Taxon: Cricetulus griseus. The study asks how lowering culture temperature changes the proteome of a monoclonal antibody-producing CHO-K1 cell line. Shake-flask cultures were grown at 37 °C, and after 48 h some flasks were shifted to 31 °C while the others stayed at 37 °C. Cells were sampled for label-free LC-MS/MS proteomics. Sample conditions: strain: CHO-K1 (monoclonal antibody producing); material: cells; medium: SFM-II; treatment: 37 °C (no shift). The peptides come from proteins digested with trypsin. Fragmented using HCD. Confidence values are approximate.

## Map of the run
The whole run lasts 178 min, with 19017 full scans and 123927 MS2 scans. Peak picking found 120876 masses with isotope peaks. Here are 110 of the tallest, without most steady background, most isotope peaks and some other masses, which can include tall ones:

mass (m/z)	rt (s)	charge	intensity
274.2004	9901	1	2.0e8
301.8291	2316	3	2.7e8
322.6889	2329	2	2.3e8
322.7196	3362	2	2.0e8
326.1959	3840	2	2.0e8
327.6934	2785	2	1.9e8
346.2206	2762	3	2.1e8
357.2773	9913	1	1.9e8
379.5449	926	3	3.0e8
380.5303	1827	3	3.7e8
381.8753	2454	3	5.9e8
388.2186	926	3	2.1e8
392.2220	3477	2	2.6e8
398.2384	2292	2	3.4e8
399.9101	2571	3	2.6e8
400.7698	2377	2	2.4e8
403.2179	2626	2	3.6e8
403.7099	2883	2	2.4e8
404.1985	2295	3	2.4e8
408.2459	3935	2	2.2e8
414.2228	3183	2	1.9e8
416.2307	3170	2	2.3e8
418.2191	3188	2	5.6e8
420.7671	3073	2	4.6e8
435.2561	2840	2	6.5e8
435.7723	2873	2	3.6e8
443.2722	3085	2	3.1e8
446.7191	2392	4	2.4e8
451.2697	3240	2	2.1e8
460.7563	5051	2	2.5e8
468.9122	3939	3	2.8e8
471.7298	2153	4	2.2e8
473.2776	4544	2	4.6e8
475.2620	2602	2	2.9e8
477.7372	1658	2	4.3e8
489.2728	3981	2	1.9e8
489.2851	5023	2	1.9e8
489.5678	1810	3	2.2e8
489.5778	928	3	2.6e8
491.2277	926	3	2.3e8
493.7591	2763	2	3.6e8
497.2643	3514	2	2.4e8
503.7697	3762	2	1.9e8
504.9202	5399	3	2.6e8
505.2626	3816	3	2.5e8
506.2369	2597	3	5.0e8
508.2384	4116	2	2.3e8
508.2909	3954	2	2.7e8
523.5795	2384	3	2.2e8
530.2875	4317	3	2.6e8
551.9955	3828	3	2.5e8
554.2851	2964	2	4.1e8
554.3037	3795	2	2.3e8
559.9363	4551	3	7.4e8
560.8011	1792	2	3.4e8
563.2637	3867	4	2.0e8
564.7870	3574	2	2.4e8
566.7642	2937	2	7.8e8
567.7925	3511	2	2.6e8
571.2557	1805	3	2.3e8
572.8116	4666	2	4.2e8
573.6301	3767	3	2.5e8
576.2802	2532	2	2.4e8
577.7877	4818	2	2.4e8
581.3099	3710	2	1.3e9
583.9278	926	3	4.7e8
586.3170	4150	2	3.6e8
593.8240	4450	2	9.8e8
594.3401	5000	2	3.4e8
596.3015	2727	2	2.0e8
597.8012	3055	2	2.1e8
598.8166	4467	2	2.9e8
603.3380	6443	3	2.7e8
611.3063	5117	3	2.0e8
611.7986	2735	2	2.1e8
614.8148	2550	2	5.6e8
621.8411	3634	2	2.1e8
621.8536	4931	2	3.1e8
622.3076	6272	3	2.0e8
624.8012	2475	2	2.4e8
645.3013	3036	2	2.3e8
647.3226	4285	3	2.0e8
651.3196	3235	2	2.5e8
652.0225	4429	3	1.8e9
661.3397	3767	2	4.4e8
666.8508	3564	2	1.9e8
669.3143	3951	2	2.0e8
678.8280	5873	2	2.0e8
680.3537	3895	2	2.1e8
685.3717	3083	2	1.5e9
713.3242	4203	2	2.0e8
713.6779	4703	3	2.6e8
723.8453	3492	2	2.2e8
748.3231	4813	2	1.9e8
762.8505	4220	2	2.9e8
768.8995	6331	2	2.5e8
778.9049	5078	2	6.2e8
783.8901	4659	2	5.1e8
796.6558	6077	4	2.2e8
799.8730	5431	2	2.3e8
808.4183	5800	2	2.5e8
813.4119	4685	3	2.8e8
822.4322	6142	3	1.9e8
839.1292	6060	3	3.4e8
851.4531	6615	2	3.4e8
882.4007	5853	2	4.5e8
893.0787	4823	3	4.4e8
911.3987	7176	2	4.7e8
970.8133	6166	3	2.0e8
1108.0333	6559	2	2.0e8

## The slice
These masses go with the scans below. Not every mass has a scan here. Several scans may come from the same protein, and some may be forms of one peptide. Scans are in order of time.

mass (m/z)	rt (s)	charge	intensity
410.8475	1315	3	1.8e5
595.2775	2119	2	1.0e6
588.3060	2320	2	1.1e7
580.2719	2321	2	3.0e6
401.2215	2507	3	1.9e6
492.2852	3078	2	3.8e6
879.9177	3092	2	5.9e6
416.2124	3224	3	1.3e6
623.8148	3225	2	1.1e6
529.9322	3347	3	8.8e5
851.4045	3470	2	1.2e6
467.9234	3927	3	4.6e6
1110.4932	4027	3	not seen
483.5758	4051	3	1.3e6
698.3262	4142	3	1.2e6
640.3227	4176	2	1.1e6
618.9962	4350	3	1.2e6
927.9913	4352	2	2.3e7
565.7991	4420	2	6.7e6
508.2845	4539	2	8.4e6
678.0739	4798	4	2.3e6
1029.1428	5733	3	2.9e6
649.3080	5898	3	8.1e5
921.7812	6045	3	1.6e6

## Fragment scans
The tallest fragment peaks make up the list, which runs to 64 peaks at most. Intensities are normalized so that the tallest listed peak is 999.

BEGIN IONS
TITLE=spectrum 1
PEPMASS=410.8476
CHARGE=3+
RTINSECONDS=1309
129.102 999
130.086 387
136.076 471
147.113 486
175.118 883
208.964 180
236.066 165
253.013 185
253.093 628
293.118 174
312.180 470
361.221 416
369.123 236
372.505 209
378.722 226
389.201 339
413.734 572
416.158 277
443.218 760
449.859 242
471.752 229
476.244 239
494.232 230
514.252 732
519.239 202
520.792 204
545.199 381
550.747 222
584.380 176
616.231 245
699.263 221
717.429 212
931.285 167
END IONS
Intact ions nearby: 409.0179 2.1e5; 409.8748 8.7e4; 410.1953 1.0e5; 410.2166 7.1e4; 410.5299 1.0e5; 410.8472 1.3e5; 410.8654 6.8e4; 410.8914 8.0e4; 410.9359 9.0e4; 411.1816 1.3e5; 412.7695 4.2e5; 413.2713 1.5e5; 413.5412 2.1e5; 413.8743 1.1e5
Labelled peaks: 175.12 is y1 +R, 312.18 is y2 +H, 443.22 is y3 +M, 514.25 is y4 +A, 372.51 is y9+++, 253.09 is b2 +DH, 416.16 is b3 +Y, 545.20 is b4 +E, 616.23 is b5 +A, 699.26 is b6-H2O, 136.08 is immonium Y
Candidate peptides:
* DHYEATAMHR, 99%
Protein: 26S proteasome non-ATPase regulatory subunit 10 (Psmd10, A0A061HY35)

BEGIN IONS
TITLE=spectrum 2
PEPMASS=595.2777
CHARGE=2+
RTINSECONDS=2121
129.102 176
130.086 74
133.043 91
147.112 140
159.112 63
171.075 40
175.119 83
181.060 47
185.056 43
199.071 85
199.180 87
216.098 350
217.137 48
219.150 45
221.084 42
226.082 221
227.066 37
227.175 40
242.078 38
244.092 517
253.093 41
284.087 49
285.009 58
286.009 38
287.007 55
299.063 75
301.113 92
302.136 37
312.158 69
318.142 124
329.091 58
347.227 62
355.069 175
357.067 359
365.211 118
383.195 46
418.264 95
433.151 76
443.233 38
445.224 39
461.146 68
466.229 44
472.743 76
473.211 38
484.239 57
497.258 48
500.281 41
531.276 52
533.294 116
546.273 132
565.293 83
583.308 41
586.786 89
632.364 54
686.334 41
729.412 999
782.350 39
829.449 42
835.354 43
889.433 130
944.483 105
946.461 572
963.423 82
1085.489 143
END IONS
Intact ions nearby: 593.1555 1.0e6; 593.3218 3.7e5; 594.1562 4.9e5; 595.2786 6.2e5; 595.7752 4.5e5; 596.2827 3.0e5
Labelled peaks: 147.11 is y1 +K, 347.23 is y3 +TV, 418.26 is y4 +A, 533.29 is y5 +D, 632.36 is y6 +V, 729.41 is y7 +P, 365.21 is y7++, 889.43 is y8 +C[Carbamidomethyl], 445.22 is y8++, 946.46 is y9 +G, 244.09 is b2 +NE, 301.11 is b3 +G, 461.15 is b4 +C[Carbamidomethyl], 129.10 is y1-H2O, 130.09 is y1-NH3, 226.08 is b2-H2O, 227.07 is b2-NH3, 284.09 is b3-NH3, 216.10 is a2, 433.15 is a4, 484.24 is internal PVDAT, 583.31 is internal PVDATV, 133.04 is immonium C(cam)
Candidate peptides:
* NEGC[Carbamidomethyl]PVDATVK, 99%
Protein: Filamin, alpha (Flna, A0A8C2LZW1)

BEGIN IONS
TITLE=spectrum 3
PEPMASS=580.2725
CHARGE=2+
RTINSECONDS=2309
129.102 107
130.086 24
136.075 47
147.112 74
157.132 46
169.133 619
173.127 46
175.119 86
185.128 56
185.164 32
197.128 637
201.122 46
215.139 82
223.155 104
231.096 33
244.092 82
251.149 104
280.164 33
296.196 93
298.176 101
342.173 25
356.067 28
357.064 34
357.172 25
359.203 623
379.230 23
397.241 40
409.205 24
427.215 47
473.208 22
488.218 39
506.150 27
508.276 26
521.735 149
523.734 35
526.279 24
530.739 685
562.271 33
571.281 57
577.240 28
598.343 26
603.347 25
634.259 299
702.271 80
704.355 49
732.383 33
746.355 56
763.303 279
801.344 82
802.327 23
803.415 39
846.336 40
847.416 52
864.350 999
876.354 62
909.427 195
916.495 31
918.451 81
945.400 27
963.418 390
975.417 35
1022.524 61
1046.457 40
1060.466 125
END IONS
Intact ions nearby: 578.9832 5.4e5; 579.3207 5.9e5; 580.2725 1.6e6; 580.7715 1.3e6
Labelled peaks: 175.12 is y1 +R, 359.20 is y3 +PS, 577.24 is y5 +CD, 634.26 is y6 +G, 763.30 is y7 +E, 864.35 is y8 +T, 963.42 is y9 +V, 1060.47 is y10 +P, 530.74 is y10++, 197.13 is b2 +VP, 296.20 is b3 +V, 397.24 is b4 +T, 801.34 is b8, 342.17 is y3-NH3, 846.34 is y8-H2O, 945.40 is y9-H2O, 473.21 is y9-H2O++, 521.74 is y10-H2O++, 379.23 is b4-H2O, 508.28 is b5-H2O, 169.13 is a2, 173.13 is internal VT-CO, 201.12 is internal VT, 231.10 is internal TE, 280.16 is internal PVT-H2O, 298.18 is internal PVT, 427.22 is internal PVTE
Candidate peptides:
* VPVTEGCDPSR, 99%
Protein: Filamin, alpha (Flna, A0A8C2LZW1)

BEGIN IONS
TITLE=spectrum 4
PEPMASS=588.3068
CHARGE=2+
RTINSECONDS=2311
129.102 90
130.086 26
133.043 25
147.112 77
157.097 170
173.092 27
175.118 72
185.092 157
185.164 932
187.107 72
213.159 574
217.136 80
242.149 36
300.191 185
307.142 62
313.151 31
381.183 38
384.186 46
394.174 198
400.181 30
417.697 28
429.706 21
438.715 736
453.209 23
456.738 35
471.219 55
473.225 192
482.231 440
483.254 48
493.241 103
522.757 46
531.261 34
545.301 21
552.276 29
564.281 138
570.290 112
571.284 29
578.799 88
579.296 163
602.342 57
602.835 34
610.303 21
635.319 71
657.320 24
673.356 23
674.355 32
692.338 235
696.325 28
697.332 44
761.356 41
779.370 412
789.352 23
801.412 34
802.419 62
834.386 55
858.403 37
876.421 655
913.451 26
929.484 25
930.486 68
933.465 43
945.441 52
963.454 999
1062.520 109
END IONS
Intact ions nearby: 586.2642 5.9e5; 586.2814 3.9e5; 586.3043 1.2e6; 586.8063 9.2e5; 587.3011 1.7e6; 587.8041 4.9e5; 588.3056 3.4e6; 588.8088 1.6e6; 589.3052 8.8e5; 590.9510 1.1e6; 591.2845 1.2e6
Labelled peaks: 147.11 is y1 +K, 307.14 is y2 +C[Carbamidomethyl], 394.17 is y3 +S, 493.24 is y4 +V, 564.28 is y5 +A, 635.32 is y6 +A, 692.34 is y7 +G, 779.37 is y8 +S, 876.42 is y9 +P, 438.72 is y9++, 963.45 is y10 +S, 482.23 is y10++, 1062.52 is y11 +V, 213.16 is b2 +IV, 300.19 is b3 +S, 129.10 is y1-H2O, 130.09 is y1-NH3, 761.36 is y8-H2O, 381.18 is y8-H2O++, 429.71 is y9-H2O++, 945.44 is y10-H2O, 473.23 is y10-H2O++, 522.76 is y11-H2O++, 185.16 is a2, 579.30 is p-H2O++, 157.10 is internal SP-CO, 185.09 is internal SP, 187.11 is internal VS, 242.15 is internal AAV, 313.15 is internal PSGA, 384.19 is internal PSGAA, 483.25 is internal PSGAAV, 133.04 is immonium C(cam)
Candidate peptides:
* IVSPSGAAVSC[Carbamidomethyl]K, 99%
Protein: Filamin, alpha (Flna, A0A8C2LZW1)

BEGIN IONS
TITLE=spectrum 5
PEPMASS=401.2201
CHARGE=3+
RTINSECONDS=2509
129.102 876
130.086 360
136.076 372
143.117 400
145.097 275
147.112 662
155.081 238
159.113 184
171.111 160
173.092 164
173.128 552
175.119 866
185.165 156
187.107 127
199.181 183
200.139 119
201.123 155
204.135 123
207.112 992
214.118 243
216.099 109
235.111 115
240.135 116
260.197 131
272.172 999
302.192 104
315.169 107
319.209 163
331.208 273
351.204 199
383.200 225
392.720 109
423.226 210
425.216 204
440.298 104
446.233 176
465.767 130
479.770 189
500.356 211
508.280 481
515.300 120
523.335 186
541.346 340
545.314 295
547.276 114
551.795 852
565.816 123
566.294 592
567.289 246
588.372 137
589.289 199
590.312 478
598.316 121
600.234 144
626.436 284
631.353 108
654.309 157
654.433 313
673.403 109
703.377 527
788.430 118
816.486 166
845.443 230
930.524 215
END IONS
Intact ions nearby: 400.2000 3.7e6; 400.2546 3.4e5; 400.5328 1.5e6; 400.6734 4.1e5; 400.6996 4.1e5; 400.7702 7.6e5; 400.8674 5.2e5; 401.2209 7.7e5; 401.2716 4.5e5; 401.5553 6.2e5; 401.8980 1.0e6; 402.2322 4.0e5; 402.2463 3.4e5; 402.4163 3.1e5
Labelled peaks: 175.12 is y1 +R, 331.21 is y3 +VG, 446.23 is y4 +D, 545.31 is y5 +V, 673.40 is y6 +K, 788.43 is y7 +D, 845.44 is y8 +G, 423.23 is y8++, 479.77 is y9++ +L, 508.28 is y10++ +G, 551.80 is y11++ +S, 187.11 is b2 +VS, 159.11 is a2, 315.17 is internal SGLG
Candidate peptides:
* VSGLGDKVDVGR, 99%
Protein: Filamin, alpha (Flna, A0A8C2LZW1)

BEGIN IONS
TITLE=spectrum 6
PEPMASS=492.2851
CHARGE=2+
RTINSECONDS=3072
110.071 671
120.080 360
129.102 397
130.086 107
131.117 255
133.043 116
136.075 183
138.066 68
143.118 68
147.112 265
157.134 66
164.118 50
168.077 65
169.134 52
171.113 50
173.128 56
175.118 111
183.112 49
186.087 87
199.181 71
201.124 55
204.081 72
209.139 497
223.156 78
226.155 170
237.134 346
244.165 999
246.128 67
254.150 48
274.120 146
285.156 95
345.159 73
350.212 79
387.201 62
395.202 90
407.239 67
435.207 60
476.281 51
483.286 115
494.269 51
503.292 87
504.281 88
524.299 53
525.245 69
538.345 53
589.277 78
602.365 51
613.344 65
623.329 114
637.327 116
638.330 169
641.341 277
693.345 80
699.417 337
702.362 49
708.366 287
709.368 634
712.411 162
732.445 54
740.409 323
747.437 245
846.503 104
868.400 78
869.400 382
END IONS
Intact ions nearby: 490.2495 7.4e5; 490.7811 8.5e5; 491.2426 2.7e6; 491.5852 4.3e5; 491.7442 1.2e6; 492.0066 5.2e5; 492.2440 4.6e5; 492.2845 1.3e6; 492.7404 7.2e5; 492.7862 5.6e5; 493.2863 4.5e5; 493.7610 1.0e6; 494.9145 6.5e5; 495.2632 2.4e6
Labelled peaks: 147.11 is y1 +K, 244.17 is y2 +P, 747.44 is y7, 846.50 is y8 +V, 237.13 is b2 +HV, 407.24 is b4 +GI, 494.27 is b5 +S, 641.34 is b6 +F, 740.41 is b7 +V, 129.10 is y1-H2O, 130.09 is y1-NH3, 226.16 is y2-H2O, 623.33 is b6-H2O, 209.14 is a2, 613.34 is a6, 712.41 is a7, 483.29 is p-H2O++, 143.12 is internal GI-CO, 171.11 is internal GI, 173.13 is internal IS-CO, 183.11 is internal IS-H2O, 201.12 is internal IS, 110.07 is immonium H, 120.08 is immonium F
Candidate peptides:
* HVGISFVPK, 99%
Protein: Filamin, alpha (Flna, A0A8C2LZW1)

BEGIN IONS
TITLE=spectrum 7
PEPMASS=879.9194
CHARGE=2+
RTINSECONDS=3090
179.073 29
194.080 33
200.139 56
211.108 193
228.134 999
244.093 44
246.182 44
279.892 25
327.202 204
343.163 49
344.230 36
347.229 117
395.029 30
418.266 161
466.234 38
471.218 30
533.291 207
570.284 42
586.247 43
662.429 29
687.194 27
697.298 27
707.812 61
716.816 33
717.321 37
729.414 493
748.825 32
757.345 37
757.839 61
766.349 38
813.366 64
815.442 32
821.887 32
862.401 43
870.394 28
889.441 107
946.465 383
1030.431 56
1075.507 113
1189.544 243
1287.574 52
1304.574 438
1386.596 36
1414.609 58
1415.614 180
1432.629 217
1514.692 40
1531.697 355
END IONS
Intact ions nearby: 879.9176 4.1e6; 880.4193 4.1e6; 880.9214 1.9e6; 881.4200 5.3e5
Compared with scan 2, the neutral mass is about 569.28 Da heavier. Shared peaks include scan 2's y3, y4, y5, y7, y8 and y9. Moved by the same mass: that scan's b2 to 813.37 (b7 here), b3 to 870.39 (b8 here), b4 to 1030.43 (b9 here).
Labelled peaks: 246.18 is y2 +VK, 347.23 is y3 +T, 418.27 is y4 +A, 533.29 is y5 +D, 729.41 is y7 +PV, 889.44 is y8 +C[Carbamidomethyl], 946.47 is y9 +G, 1075.51 is y10 +E, 1189.54 is y11 +N, 1304.57 is y12 +D, 1432.63 is y13 +Q, 716.82 is y13++, 1531.70 is y14 +V, 766.35 is y14++, 228.13 is b2 +VQ, 327.20 is b3 +V, 570.28 is b5 +QD, 813.37 is b7 +NE, 870.39 is b8 +G, 1030.43 is b9 +C[Carbamidomethyl], 1414.61 is y13-H2O, 1415.61 is y13-NH3, 707.81 is y13-H2O++, 1514.69 is y14-NH3, 757.35 is y14-H2O++, 757.84 is y14-NH3++, 211.11 is b2-NH3, 200.14 is a2, 244.09 is internal QD, 343.16 is internal VQD, 471.22 is internal QVQD, 717.32 is y13++ isotope
Candidate peptides:
* VQVQDNEGC[Carbamidomethyl]PVDATVK, 99%
Protein: Filamin, alpha (Flna, A0A8C2LZW1)

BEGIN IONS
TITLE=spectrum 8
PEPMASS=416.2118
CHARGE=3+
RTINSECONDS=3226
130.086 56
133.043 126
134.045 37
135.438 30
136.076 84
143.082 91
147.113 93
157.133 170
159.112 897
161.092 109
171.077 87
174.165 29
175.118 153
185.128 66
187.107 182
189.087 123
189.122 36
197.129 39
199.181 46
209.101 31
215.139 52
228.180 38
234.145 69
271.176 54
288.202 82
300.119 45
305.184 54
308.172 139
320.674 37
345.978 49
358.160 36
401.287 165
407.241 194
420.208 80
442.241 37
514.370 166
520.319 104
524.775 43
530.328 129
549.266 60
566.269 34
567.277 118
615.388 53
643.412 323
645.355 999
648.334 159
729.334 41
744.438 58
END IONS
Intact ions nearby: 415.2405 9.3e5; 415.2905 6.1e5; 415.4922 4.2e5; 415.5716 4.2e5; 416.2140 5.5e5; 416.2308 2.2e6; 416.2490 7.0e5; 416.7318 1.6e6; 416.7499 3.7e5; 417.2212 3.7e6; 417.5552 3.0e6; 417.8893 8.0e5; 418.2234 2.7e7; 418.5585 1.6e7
Labelled peaks: 147.11 is y1 +K, 234.15 is y2 +S, 305.18 is y3 +A, 420.21 is y4 +D, 567.28 is y5 +F, 209.10 is b2 +AH, 308.17 is b3 +V, 407.24 is b4 +V, 520.32 is b5 +L, 130.09 is y1-NH3, 549.27 is y5-H2O, 133.04 is immonium C(cam), 134.05 is immonium C(cam) isotope
Candidate peptides:
* AHVVLC[Carbamidomethyl]FDASK, 99%
Protein: Filamin, alpha (Flna, A0A8C2LZW1)

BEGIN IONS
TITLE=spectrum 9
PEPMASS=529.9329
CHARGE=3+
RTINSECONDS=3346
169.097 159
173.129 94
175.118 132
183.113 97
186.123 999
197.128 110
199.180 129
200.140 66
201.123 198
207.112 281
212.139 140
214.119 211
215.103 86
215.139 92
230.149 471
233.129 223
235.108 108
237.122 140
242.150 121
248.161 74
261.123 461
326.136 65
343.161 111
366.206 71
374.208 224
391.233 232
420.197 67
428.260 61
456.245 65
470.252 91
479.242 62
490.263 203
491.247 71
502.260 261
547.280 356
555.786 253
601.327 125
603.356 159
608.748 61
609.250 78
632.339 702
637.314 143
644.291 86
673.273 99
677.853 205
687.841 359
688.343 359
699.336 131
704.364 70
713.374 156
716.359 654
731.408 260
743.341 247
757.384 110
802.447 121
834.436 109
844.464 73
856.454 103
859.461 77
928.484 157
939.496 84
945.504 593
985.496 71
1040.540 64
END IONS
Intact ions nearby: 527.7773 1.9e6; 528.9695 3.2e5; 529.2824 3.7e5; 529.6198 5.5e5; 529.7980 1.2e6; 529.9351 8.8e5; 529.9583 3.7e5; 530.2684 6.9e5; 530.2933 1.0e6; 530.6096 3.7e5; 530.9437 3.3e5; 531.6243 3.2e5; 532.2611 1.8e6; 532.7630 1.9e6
Labelled peaks: 391.23 is y3 +PFK, 632.34 is y6 +PGS, 731.41 is y7 +V, 366.21 is y7++, 859.46 is y8 +Q, 555.79 is y11++ +GGH, 637.31 is y12++ +Y, 687.84 is y13++ +T, 214.12 is b2 +NV, 374.21 is y3-NH3, 547.28 is y11-NH3++, 420.20 is b8-H2O++, 186.12 is a2, 688.34 is y13++ isotope
Candidate peptides:
* NVTYGGHQVPGSPFK, 99%
Protein: Filamin, alpha (Flna, A0A8C2LZW1)

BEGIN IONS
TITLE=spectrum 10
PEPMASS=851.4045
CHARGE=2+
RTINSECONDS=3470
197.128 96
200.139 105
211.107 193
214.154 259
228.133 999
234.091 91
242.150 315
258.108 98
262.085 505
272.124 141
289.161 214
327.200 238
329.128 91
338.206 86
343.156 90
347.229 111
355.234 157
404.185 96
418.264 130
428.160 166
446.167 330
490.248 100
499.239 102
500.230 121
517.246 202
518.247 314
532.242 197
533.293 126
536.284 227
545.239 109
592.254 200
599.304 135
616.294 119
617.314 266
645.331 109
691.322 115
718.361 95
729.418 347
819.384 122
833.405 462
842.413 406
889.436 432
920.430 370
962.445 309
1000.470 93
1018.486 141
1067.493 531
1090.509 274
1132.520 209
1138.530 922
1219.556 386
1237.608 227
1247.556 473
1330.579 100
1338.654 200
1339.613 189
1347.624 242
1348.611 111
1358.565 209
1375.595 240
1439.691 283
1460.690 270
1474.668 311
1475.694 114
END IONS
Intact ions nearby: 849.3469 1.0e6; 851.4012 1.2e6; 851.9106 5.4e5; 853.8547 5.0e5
Against scan 7, this peptide measures about 57.03 Da lighter. The peaks in common include scan 7's b2, b3, y3, y4, y5 and y7. Moved by the same mass: that scan's y9 to 889.44, y10 to 1018.49, y11 to 1132.52, y12 to 1247.56, y13 to 1375.60.
Labelled peaks: 347.23 is y3 +TVK, 418.26 is y4 +A, 533.29 is y5 +D, 729.42 is y7 +PV, 889.44 is y9 +GC, 1018.49 is y10 +E, 1132.52 is y11 +N, 1247.56 is y12 +D, 1375.60 is y13 +Q, 1474.67 is y14 +V, 228.13 is b2 +VQ, 327.20 is b3 +V, 1000.47 is y10-H2O, 1358.57 is y13-NH3, 211.11 is b2-NH3, 200.14 is a2, 842.41 is p-H2O++
Candidate peptides:
* VQVQDNEGCPVDATVK, 99%
Protein: Filamin, alpha (Flna, A0A8C2LZW1)

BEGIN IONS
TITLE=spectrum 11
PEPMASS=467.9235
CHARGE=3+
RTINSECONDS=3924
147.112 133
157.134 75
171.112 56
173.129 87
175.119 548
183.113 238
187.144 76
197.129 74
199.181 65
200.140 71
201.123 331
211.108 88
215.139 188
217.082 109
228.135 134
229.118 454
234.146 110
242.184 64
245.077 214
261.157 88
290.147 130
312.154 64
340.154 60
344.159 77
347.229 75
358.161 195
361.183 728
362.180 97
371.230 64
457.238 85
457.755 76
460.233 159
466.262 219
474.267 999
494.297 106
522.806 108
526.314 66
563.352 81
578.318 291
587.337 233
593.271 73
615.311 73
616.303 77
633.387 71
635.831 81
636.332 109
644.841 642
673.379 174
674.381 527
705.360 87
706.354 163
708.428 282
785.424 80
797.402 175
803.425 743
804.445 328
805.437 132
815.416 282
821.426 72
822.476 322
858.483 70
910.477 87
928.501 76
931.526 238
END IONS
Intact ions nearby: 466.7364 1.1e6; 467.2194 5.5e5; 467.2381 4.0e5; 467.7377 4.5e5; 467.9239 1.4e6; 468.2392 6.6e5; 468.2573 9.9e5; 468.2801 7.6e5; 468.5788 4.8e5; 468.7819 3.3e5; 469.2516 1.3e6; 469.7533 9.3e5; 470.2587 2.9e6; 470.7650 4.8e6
Labelled peaks: 175.12 is y1 +R, 290.15 is y2 +D, 361.18 is y3 +A, 474.27 is y4 +L, 674.38 is y6 +SI, 803.43 is y7 +E, 931.53 is y8 +K, 466.26 is y8++, 522.81 is y9++ +L, 644.84 is y11++ +DE, 229.12 is b2 +LD, 358.16 is b3 +E, 815.42 is b7, 928.50 is b8 +I, 344.16 is y3-NH3, 457.24 is y4-NH3, 785.42 is y7-H2O, 457.76 is y8-NH3++, 578.32 is y10-H2O++, 635.83 is y11-H2O++, 636.33 is y11-NH3++, 211.11 is b2-H2O, 340.15 is b3-H2O, 797.40 is b7-H2O, 201.12 is a2, 217.08 is internal ES, 245.08 is internal DE, 371.23 is internal ELK
Candidate peptides:
* LDELKESILADR, 99%
Protein: 26S proteasome non-ATPase regulatory subunit 10 (Psmd10, A0A061HY35)

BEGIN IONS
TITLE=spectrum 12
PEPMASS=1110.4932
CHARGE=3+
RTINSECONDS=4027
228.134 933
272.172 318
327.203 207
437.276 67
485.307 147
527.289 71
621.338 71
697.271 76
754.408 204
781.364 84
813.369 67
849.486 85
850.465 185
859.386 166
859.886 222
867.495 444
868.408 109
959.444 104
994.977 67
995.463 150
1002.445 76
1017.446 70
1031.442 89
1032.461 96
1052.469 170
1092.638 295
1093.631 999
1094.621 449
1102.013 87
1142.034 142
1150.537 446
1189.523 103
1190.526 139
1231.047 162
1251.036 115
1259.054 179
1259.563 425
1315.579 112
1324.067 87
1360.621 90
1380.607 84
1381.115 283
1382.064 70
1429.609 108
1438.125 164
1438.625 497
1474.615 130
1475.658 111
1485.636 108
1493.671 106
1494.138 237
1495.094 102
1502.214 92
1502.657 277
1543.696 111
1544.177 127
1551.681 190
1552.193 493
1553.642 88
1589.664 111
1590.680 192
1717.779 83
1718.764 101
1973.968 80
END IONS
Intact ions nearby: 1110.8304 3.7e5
Compared with scan 7, this peptide measures about 1570.63 Da heavier. Shared peaks include that scan's b2, b3 and b7. Shifted by that mass, divided by the ion's charge: scan 7's y14++ to 1551.68 (y28++ here).
Labelled peaks: 272.17 is y2 +PR, 621.34 is y5 +SYV, 781.36 is y6 +C[Carbamidomethyl], 868.41 is y7 +S, 1031.44 is y8 +Y, 1189.52 is y10 +GT, 1360.62 is y12 +GN, 1474.62 is y13 +N, 1589.66 is y14 +D, 1717.78 is y15 +K, 859.39 is y15++, 959.44 is y17++ +TV, 994.98 is y18++ +A, 1052.47 is y19++ +D, 1102.01 is y20++ +V, 1150.54 is y21++ +P, 1259.05 is y23++ +GC[Carbamidomethyl], 1380.61 is y25++ +NE, 1438.13 is y26++ +D, 1551.68 is y28++ +VQ, 228.13 is b2 +VQ, 327.20 is b3 +V, 813.37 is b7, 1142.03 is y21-NH3++, 1429.61 is y26-NH3++, 859.89 is y15++ isotope, 1190.53 is y10 isotope, 1259.56 is y23++ isotope, 1438.63 is y26++ isotope, 1552.19 is y28++ isotope, 1590.68 is y14 isotope
Candidate peptides:
* VQVQDNEGC[Carbamidomethyl]PVDATVKDNGNGTYSC[Carbamidomethyl]SYVPR, 99%
Protein: Filamin, alpha (Flna, A0A8C2LZW1)

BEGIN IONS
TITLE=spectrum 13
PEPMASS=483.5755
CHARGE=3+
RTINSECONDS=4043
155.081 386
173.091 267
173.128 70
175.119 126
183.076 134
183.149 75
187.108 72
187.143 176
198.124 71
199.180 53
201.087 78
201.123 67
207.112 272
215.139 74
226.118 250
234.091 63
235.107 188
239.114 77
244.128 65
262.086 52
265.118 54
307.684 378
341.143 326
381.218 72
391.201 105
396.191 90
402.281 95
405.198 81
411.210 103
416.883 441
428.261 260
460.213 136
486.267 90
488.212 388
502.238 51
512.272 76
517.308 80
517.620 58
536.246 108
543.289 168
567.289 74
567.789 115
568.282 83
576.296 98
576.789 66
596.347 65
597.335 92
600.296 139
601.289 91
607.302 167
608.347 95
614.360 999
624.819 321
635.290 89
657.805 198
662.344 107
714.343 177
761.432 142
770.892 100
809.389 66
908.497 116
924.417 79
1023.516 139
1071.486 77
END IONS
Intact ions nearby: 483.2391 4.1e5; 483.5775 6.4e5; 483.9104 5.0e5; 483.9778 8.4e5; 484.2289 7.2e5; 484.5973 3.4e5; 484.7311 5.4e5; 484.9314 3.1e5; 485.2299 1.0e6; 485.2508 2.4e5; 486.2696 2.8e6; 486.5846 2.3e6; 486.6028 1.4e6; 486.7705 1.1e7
Labelled peaks: 402.28 is y3 +RVK, 517.31 is y4 +D, 614.36 is y5 +P, 307.68 is y5++, 761.43 is y6 +F, 381.22 is y6++, 908.50 is y7 +F, 1023.52 is y8 +D, 512.27 is y8++, 576.30 is y9++ +Q, 624.82 is y10++ +P, 416.88 is y10+++, 201.09 is b2 +EA, 596.35 is y5-H2O, 597.34 is y5-NH3, 567.29 is y9-H2O++, 567.79 is y9-NH3++, 183.08 is b2-H2O, 173.09 is a2, 341.14 is internal PQD, 488.21 is internal PQDF
Candidate peptides:
* EAPQDFFPDRVK, 99%
Protein: Filamin, alpha (Flna, A0A8C2LZW1)
Looks chimeric with: MC[Carbamidomethyl]TLIDKFDEHDGPVR (4+, m/z 483.98): 175.12 is y1, 428.26 is y4, 543.29 is y5, 809.39 is y7, 924.42 is y8, 1071.49 is y9

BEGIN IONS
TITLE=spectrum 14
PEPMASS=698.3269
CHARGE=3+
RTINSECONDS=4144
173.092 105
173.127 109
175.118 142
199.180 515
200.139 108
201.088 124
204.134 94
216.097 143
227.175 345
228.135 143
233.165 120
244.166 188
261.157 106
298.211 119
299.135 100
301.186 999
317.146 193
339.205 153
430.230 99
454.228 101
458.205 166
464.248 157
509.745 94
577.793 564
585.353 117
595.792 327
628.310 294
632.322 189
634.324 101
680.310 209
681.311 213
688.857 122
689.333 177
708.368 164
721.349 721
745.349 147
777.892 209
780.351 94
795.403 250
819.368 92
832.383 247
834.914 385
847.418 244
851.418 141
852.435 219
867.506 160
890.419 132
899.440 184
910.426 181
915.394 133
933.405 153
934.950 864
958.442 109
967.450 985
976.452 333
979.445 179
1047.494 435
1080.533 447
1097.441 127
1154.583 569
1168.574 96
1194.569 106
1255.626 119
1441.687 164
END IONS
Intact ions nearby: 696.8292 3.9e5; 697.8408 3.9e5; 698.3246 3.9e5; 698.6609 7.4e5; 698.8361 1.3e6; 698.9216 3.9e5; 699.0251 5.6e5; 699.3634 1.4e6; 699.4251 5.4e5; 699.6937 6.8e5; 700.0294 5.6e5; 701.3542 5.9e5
Labelled peaks: 632.32 is y5, 847.42 is y7 +SQ, 976.45 is y8 +E, 1047.49 is y9 +A, 933.41 is b8, 958.44 is y8-H2O, 915.39 is b8-H2O, 458.21 is b8-H2O++
Candidate peptides:
* EKEDVMNSLAESQNELEK, 85%
Protein: Tripartite motif-containing protein 30A (LOC100762389, A0A9J7FLX0)
Looks chimeric with: TSQLGDSPFYPGK (2+, m/z 698.84): 204.13 is y2, 301.19 is y3, 317.15 is b3, 430.23 is b4, 464.25 is y4, 708.37 is y6, 795.40 is y7, 910.43 is y8, 967.45 is y9, 1080.53 is y10

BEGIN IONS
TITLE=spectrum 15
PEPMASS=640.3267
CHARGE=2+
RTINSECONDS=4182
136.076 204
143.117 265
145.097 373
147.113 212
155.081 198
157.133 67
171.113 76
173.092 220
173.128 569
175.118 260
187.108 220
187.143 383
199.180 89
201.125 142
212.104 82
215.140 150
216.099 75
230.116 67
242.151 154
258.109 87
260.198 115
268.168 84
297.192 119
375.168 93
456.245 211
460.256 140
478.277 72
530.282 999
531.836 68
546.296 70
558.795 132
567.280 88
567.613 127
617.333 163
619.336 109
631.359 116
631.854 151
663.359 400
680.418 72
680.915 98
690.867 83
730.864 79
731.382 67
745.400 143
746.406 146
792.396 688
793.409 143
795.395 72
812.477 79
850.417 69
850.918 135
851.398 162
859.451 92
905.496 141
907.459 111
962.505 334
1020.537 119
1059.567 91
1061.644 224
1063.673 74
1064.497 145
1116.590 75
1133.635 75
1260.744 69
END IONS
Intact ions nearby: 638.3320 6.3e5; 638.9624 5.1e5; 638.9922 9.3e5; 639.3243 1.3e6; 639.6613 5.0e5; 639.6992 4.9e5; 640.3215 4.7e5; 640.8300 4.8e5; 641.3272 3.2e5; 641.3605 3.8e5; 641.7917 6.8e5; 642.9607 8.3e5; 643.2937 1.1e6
Labelled peaks: 175.12 is y1 +R, 478.28 is y4 +GVF, 663.36 is y6 +GQ, 792.40 is y7 +E, 905.50 is y8 +I, 962.51 is y9 +G, 1059.57 is y10 +P, 530.28 is y10++, 1116.59 is y11 +G, 558.80 is y11++, 375.17 is b4, 212.10 is internal GPG, 268.17 is internal PGI, 136.08 is immonium Y
Candidate peptides:
* YGPGIEGQGVFR, 99%
Protein: Filamin, alpha (Flna, A0A8C2LZW1)

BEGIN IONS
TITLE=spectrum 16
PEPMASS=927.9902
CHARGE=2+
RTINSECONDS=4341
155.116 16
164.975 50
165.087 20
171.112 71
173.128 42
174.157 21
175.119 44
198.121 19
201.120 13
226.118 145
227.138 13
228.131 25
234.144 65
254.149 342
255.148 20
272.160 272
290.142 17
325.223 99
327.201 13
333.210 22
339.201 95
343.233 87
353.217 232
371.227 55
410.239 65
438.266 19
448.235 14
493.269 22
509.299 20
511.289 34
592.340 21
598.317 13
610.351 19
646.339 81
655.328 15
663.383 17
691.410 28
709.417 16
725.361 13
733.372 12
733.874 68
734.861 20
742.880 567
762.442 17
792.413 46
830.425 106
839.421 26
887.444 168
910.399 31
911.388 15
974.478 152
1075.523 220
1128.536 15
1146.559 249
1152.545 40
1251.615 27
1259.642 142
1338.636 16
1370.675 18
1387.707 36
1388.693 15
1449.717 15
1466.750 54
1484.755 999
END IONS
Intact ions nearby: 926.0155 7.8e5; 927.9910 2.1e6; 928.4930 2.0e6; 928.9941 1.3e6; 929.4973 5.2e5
Labelled peaks: 234.14 is y2 +SK, 333.21 is y3 +V, 448.24 is y4 +D, 646.34 is y6 +PT, 733.37 is y7 +S, 830.43 is y8 +P, 887.44 is y9 +G, 974.48 is y10 +S, 1075.52 is y11 +T, 1146.56 is y12 +A, 1259.64 is y13 +L, 1387.71 is y14 +Q, 1484.76 is y15 +P, 742.88 is y15++, 792.41 is y16++ +V, 171.11 is b2 +VA, 272.16 is b3 +T, 371.23 is b4 +V, 709.42 is b7 +PQL, 1370.68 is y14-NH3, 1466.75 is y15-H2O, 733.87 is y15-H2O++, 254.15 is b3-H2O, 353.22 is b4-H2O, 691.41 is b7-H2O, 762.44 is b8-H2O, 343.23 is a4, 198.12 is internal PQ-CO, 226.12 is internal PQ, 339.20 is internal PQL, 410.24 is internal PQLA, 511.29 is internal PQLAT, 598.32 is internal PQLATS
Candidate peptides:
* VATVPQLATSGPSPTDVSK, 99%
Protein: Filamin, alpha (Flna, A0A8C2LZW1)

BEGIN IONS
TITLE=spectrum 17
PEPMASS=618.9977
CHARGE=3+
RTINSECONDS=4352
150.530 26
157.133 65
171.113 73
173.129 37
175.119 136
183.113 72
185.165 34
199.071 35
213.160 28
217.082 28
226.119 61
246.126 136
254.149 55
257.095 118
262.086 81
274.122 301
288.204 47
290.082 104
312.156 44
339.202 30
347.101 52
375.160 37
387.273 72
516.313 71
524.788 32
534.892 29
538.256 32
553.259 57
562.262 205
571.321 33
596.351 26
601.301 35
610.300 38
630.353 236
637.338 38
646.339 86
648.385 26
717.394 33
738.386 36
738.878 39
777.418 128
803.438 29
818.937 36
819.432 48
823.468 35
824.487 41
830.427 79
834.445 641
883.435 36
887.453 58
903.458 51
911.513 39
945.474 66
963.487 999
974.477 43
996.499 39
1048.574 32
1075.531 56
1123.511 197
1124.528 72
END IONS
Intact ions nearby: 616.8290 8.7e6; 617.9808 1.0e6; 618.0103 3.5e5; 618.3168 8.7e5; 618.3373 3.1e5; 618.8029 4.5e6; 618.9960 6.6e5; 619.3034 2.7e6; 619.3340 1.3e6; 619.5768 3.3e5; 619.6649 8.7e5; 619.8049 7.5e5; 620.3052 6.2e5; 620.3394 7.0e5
Same neutral mass as scan 16, in a different charge state and at about the same time. The peaks in common include that scan's b2, y6, y8, y9, y10 and y11.
Labelled peaks: 646.34 is y6, 830.43 is y8 +PS, 887.45 is y9 +G, 974.48 is y10 +S, 1075.53 is y11 +T, 538.26 is y11++, 171.11 is b2 +VA, 596.35 is b6, 254.15 is b3-H2O
Candidate peptides:
* VATVPQLATSGPSPTDVSK, 90%
Protein: Filamin, alpha (Flna, A0A8C2LZW1)
Looks chimeric with: LC[Carbamidomethyl]EGFNEVLR (2+, m/z 618.80): 175.12 is y1, 274.12 is b2, 288.20 is y2, 387.27 is y3, 516.31 is y4, 834.45 is y7, 963.49 is y8

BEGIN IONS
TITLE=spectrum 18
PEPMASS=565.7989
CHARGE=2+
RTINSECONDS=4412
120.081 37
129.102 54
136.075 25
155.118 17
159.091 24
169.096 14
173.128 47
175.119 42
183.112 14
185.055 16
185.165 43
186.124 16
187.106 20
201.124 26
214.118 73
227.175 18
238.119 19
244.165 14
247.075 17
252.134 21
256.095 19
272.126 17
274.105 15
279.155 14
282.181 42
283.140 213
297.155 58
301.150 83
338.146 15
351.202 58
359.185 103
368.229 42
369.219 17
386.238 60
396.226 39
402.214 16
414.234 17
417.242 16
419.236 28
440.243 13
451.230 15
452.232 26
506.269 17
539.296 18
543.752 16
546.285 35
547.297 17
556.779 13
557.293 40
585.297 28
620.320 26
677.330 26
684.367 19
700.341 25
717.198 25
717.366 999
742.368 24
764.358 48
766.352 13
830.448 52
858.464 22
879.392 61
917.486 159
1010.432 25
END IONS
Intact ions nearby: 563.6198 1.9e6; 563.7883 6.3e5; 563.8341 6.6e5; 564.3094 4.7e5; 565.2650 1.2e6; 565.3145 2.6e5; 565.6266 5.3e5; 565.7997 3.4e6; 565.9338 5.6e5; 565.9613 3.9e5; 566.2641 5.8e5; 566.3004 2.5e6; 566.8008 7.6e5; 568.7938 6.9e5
Labelled peaks: 175.12 is y1 +R, 419.24 is y3 +PF, 506.27 is y4 +S, 620.32 is y5 +N, 717.37 is y6 +P, 359.19 is y6++, 830.45 is y7 +I, 917.49 is y8 +S, 214.12 is b3 +GGV, 301.15 is b4 +S, 414.23 is b5 +I, 402.21 is y3-NH3, 700.34 is y6-NH3, 283.14 is b4-H2O, 396.23 is b5-H2O, 186.12 is a3, 386.24 is a5, 557.29 is p-NH3++, 169.10 is internal VS-H2O, 173.13 is internal SI-CO, 183.11 is internal SI-H2O, 187.11 is internal VS, 201.12 is internal SI, 120.08 is immonium F
Candidate peptides:
* GGVSIPNSPFR, 99%
Protein: Filamin, alpha (Flna, A0A8C2LZW1)

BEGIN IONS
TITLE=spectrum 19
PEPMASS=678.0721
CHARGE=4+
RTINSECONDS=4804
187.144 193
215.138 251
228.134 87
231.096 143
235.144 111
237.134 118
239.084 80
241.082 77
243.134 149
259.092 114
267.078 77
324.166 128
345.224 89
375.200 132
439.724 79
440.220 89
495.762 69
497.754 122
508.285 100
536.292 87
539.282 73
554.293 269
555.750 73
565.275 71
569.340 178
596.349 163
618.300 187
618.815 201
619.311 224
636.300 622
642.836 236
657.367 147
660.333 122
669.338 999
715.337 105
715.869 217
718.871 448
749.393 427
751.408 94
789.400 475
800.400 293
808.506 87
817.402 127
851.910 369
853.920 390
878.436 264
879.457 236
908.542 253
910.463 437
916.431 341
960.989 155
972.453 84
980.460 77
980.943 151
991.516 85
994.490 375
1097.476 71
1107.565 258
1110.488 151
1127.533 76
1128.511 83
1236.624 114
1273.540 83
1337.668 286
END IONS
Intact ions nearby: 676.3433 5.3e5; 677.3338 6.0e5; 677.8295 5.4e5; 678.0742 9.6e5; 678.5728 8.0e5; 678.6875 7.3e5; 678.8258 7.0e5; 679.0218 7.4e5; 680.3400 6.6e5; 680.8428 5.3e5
Labelled peaks: 345.22 is y3 +AVR, 508.29 is y4 +Y, 751.41 is y6 +DK, 879.46 is y7 +Q, 994.49 is y8 +D, 497.75 is y8++, 1107.57 is y9 +I, 554.29 is y9++, 1236.62 is y10 +E, 618.82 is y10++, 1337.67 is y11 +T, 669.34 is y11++, 718.87 is y12++ +V, 800.40 is y13++ +Y, 851.91 is y14++ +C, 916.43 is y15++ +E, 980.94 is y16++ +E, 237.13 is b2 +VH, 324.17 is b3 +S, 565.28 is b6 +PSG, 636.30 is b7 +A, 749.39 is b8 +L, 375.20 is b8++, 878.44 is b9 +E, 439.72 is b9++, 1110.49 is b11 +EC, 555.75 is b11++, 1273.54 is b12 +Y, 660.33 is y11-H2O++, 618.30 is b7-H2O, 215.14 is internal LE-CO, 231.10 is internal TE, 239.08 is internal CY-CO, 241.08 is internal EE-H2O, 243.13 is internal LE, 259.09 is internal EE, 267.08 is internal CY, 619.31 is y10++ isotope
Candidate peptides:
* VHSPSGALEECYVTEIDQDKYAVR, 99%
Protein: Filamin, alpha (Flna, A0A8C2LZW1)

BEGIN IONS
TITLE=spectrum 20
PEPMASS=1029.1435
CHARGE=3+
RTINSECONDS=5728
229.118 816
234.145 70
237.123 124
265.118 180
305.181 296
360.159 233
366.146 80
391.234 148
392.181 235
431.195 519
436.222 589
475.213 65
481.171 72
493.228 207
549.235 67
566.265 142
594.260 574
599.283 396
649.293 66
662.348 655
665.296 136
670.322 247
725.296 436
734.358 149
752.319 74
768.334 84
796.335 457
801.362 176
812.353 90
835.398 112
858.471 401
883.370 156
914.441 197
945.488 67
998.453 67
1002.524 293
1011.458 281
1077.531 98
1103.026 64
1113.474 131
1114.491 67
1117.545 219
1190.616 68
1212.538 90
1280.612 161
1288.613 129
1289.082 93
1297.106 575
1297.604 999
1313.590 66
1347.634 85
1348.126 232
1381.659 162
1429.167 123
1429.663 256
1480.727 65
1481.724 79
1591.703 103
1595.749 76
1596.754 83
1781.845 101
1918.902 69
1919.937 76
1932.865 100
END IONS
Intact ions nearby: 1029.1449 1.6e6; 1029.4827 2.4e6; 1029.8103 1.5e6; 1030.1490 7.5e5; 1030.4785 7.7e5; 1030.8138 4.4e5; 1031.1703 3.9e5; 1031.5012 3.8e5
Labelled peaks: 391.23 is y3 +PFK, 662.35 is y6 +PSS, 858.47 is y8 +PV, 1002.52 is y10 +GS, 1117.55 is y11 +D, 1280.61 is y12 +Y, 1381.66 is y13 +T, 1480.73 is y14 +V, 1595.75 is y15 +D, 1781.85 is y17 +SV, 1918.90 is y18 +H, 1297.11 is y24++, 1347.63 is y25++ +T, 1429.17 is y26++ +Y, 229.12 is b2 +VE, 392.18 is b3 +Y, 493.23 is b4 +T, 1114.49 is b20++, 1212.54 is b22++ +PV, 475.21 is b4-H2O, 1297.60 is y24++ isotope, 1348.13 is y25++ isotope, 1429.66 is y26++ isotope, 1481.72 is y14 isotope, 1596.75 is y15 isotope
Candidate peptides:
* VEYTPYEEGVHSVDVTYDGSPVPSSPFK, 99%
Protein: Filamin, alpha (Flna, A0A8C2LZW1)

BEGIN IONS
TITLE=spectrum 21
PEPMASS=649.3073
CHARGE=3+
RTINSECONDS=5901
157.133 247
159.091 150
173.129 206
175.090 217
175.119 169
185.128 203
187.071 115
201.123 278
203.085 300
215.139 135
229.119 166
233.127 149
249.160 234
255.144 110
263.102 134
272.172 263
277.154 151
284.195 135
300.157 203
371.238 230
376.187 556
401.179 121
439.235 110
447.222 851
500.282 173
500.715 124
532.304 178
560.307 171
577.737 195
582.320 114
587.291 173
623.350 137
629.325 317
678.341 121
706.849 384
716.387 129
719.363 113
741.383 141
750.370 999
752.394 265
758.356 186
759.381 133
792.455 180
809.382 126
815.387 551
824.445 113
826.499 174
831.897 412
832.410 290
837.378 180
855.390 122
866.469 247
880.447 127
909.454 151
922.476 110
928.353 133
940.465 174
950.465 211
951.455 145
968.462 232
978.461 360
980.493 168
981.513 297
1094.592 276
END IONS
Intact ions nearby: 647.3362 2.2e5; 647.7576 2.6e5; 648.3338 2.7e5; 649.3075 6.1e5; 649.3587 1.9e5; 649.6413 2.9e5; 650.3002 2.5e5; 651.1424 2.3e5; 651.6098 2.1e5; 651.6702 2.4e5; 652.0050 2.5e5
Labelled peaks: no ion series assigned
Candidate peptides: none found

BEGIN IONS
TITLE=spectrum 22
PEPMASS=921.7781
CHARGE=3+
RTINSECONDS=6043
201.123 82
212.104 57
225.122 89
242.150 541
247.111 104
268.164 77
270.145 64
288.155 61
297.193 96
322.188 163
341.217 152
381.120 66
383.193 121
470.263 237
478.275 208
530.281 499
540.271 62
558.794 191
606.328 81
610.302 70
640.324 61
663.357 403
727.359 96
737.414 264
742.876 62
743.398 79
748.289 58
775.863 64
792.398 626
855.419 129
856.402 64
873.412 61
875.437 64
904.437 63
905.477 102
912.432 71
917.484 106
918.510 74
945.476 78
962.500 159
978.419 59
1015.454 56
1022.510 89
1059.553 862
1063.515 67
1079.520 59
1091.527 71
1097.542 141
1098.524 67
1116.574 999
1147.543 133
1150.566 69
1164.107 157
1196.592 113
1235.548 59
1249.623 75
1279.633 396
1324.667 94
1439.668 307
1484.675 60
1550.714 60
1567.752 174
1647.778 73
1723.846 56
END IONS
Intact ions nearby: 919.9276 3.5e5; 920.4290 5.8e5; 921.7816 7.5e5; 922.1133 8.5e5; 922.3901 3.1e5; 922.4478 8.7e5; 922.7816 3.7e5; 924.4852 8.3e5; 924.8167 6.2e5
Against scan 15, the neutral mass is about 1483.67 Da heavier. Shared peaks include that scan's y6, y7, y8, y9, y10, y10++, y11 and y11++.
Labelled peaks: 322.19 is y2 +FR, 478.28 is y4 +GV, 606.33 is y5 +Q, 663.36 is y6 +G, 792.40 is y7 +E, 905.48 is y8 +I, 962.50 is y9 +G, 1059.55 is y10 +P, 530.28 is y10++, 1116.57 is y11 +G, 558.79 is y11++, 1279.63 is y12 +Y, 640.32 is y12++, 1439.67 is y13 +C[Carbamidomethyl], 1063.52 is y20++, 1147.54 is y22++ +PA, 242.15 is b2 +LQ, 341.22 is b3 +V, 470.26 is b4 +E, 737.41 is b7 +PAV, 1097.54 is b11, 1324.67 is b13 +VQ, 1647.78 is b15 +C[Carbamidomethyl]Y, 945.48 is y9-NH3, 1550.71 is y14-NH3, 775.86 is y14-NH3++, 225.12 is b2-NH3, 1022.51 is b10-H2O, 1079.52 is b11-H2O, 212.10 is internal GPG, 268.16 is internal PAV, 381.12 is internal C[Carbamidomethyl]YG, 383.19 is internal PAVD
Candidate peptides:
* LQVEPAVDTSGVQC[Carbamidomethyl]YGPGIEGQGVFR, 99%
Protein: Filamin, alpha (Flna, A0A8C2LZW1)

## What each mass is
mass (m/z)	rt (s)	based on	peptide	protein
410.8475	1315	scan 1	DHYEATAMHR	Psmd10
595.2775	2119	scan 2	NEGC[Carbamidomethyl]PVDATVK	Flna
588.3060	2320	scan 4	IVSPSGAAVSC[Carbamidomethyl]K	Flna
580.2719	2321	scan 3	VPVTEGCDPSR	Flna
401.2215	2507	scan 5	VSGLGDKVDVGR	Flna
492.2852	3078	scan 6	HVGISFVPK	Flna
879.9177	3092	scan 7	VQVQDNEGC[Carbamidomethyl]PVDATVK	Flna
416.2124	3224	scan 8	AHVVLC[Carbamidomethyl]FDASK	Flna
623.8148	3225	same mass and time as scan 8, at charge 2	AHVVLC[Carbamidomethyl]FDASK	Flna
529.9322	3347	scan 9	NVTYGGHQVPGSPFK	Flna
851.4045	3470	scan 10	VQVQDNEGCPVDATVK	Flna
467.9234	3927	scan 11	LDELKESILADR	Psmd10
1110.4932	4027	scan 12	VQVQDNEGC[Carbamidomethyl]PVDATVKDNGNGTYSC[Carbamidomethyl]SYVPR	Flna
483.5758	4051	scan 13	EAPQDFFPDRVK	Flna
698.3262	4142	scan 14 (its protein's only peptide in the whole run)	EKEDVMNSLAESQNELEK	Tripartite motif-containing protein 30A (A0A9J7FLX0) (rests on one peptide)
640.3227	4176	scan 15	YGPGIEGQGVFR	Flna
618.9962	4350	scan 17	VATVPQLATSGPSPTDVSK	Flna
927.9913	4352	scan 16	VATVPQLATSGPSPTDVSK	Flna
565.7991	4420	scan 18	GGVSIPNSPFR	Flna
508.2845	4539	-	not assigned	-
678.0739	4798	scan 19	VHSPSGALEECYVTEIDQDKYAVR	Flna
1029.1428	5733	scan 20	VEYTPYEEGVHSVDVTYDGSPVPSSPFK	Flna
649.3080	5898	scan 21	not assigned	-
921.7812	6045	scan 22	LQVEPAVDTSGVQC[Carbamidomethyl]YGPGIEGQGVFR	Flna

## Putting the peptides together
- Scans 1 and 11: 2 peptides of 26S proteasome non-ATPase regulatory subunit 10 (Psmd10, A0A061HY35). These scans cover residues 19-30 and 136-145 of its 226 residues.
- Scans 2, 3, 4, 5, 6, 7, 8, 9, 10, 12, 13, 15, 16, 17, 18, 19, 20 and 22: 16 peptides of Filamin, alpha (Flna, A0A8C2LZW1). These scans cover residues 665-676, 709-738, 750-760, 976-987, 1008-1019, 1152-1162, 1247-1272, 1319-1357, 1425-1439, 2006-2014, 2368-2391 and 2541-2559 of its 2647 residues.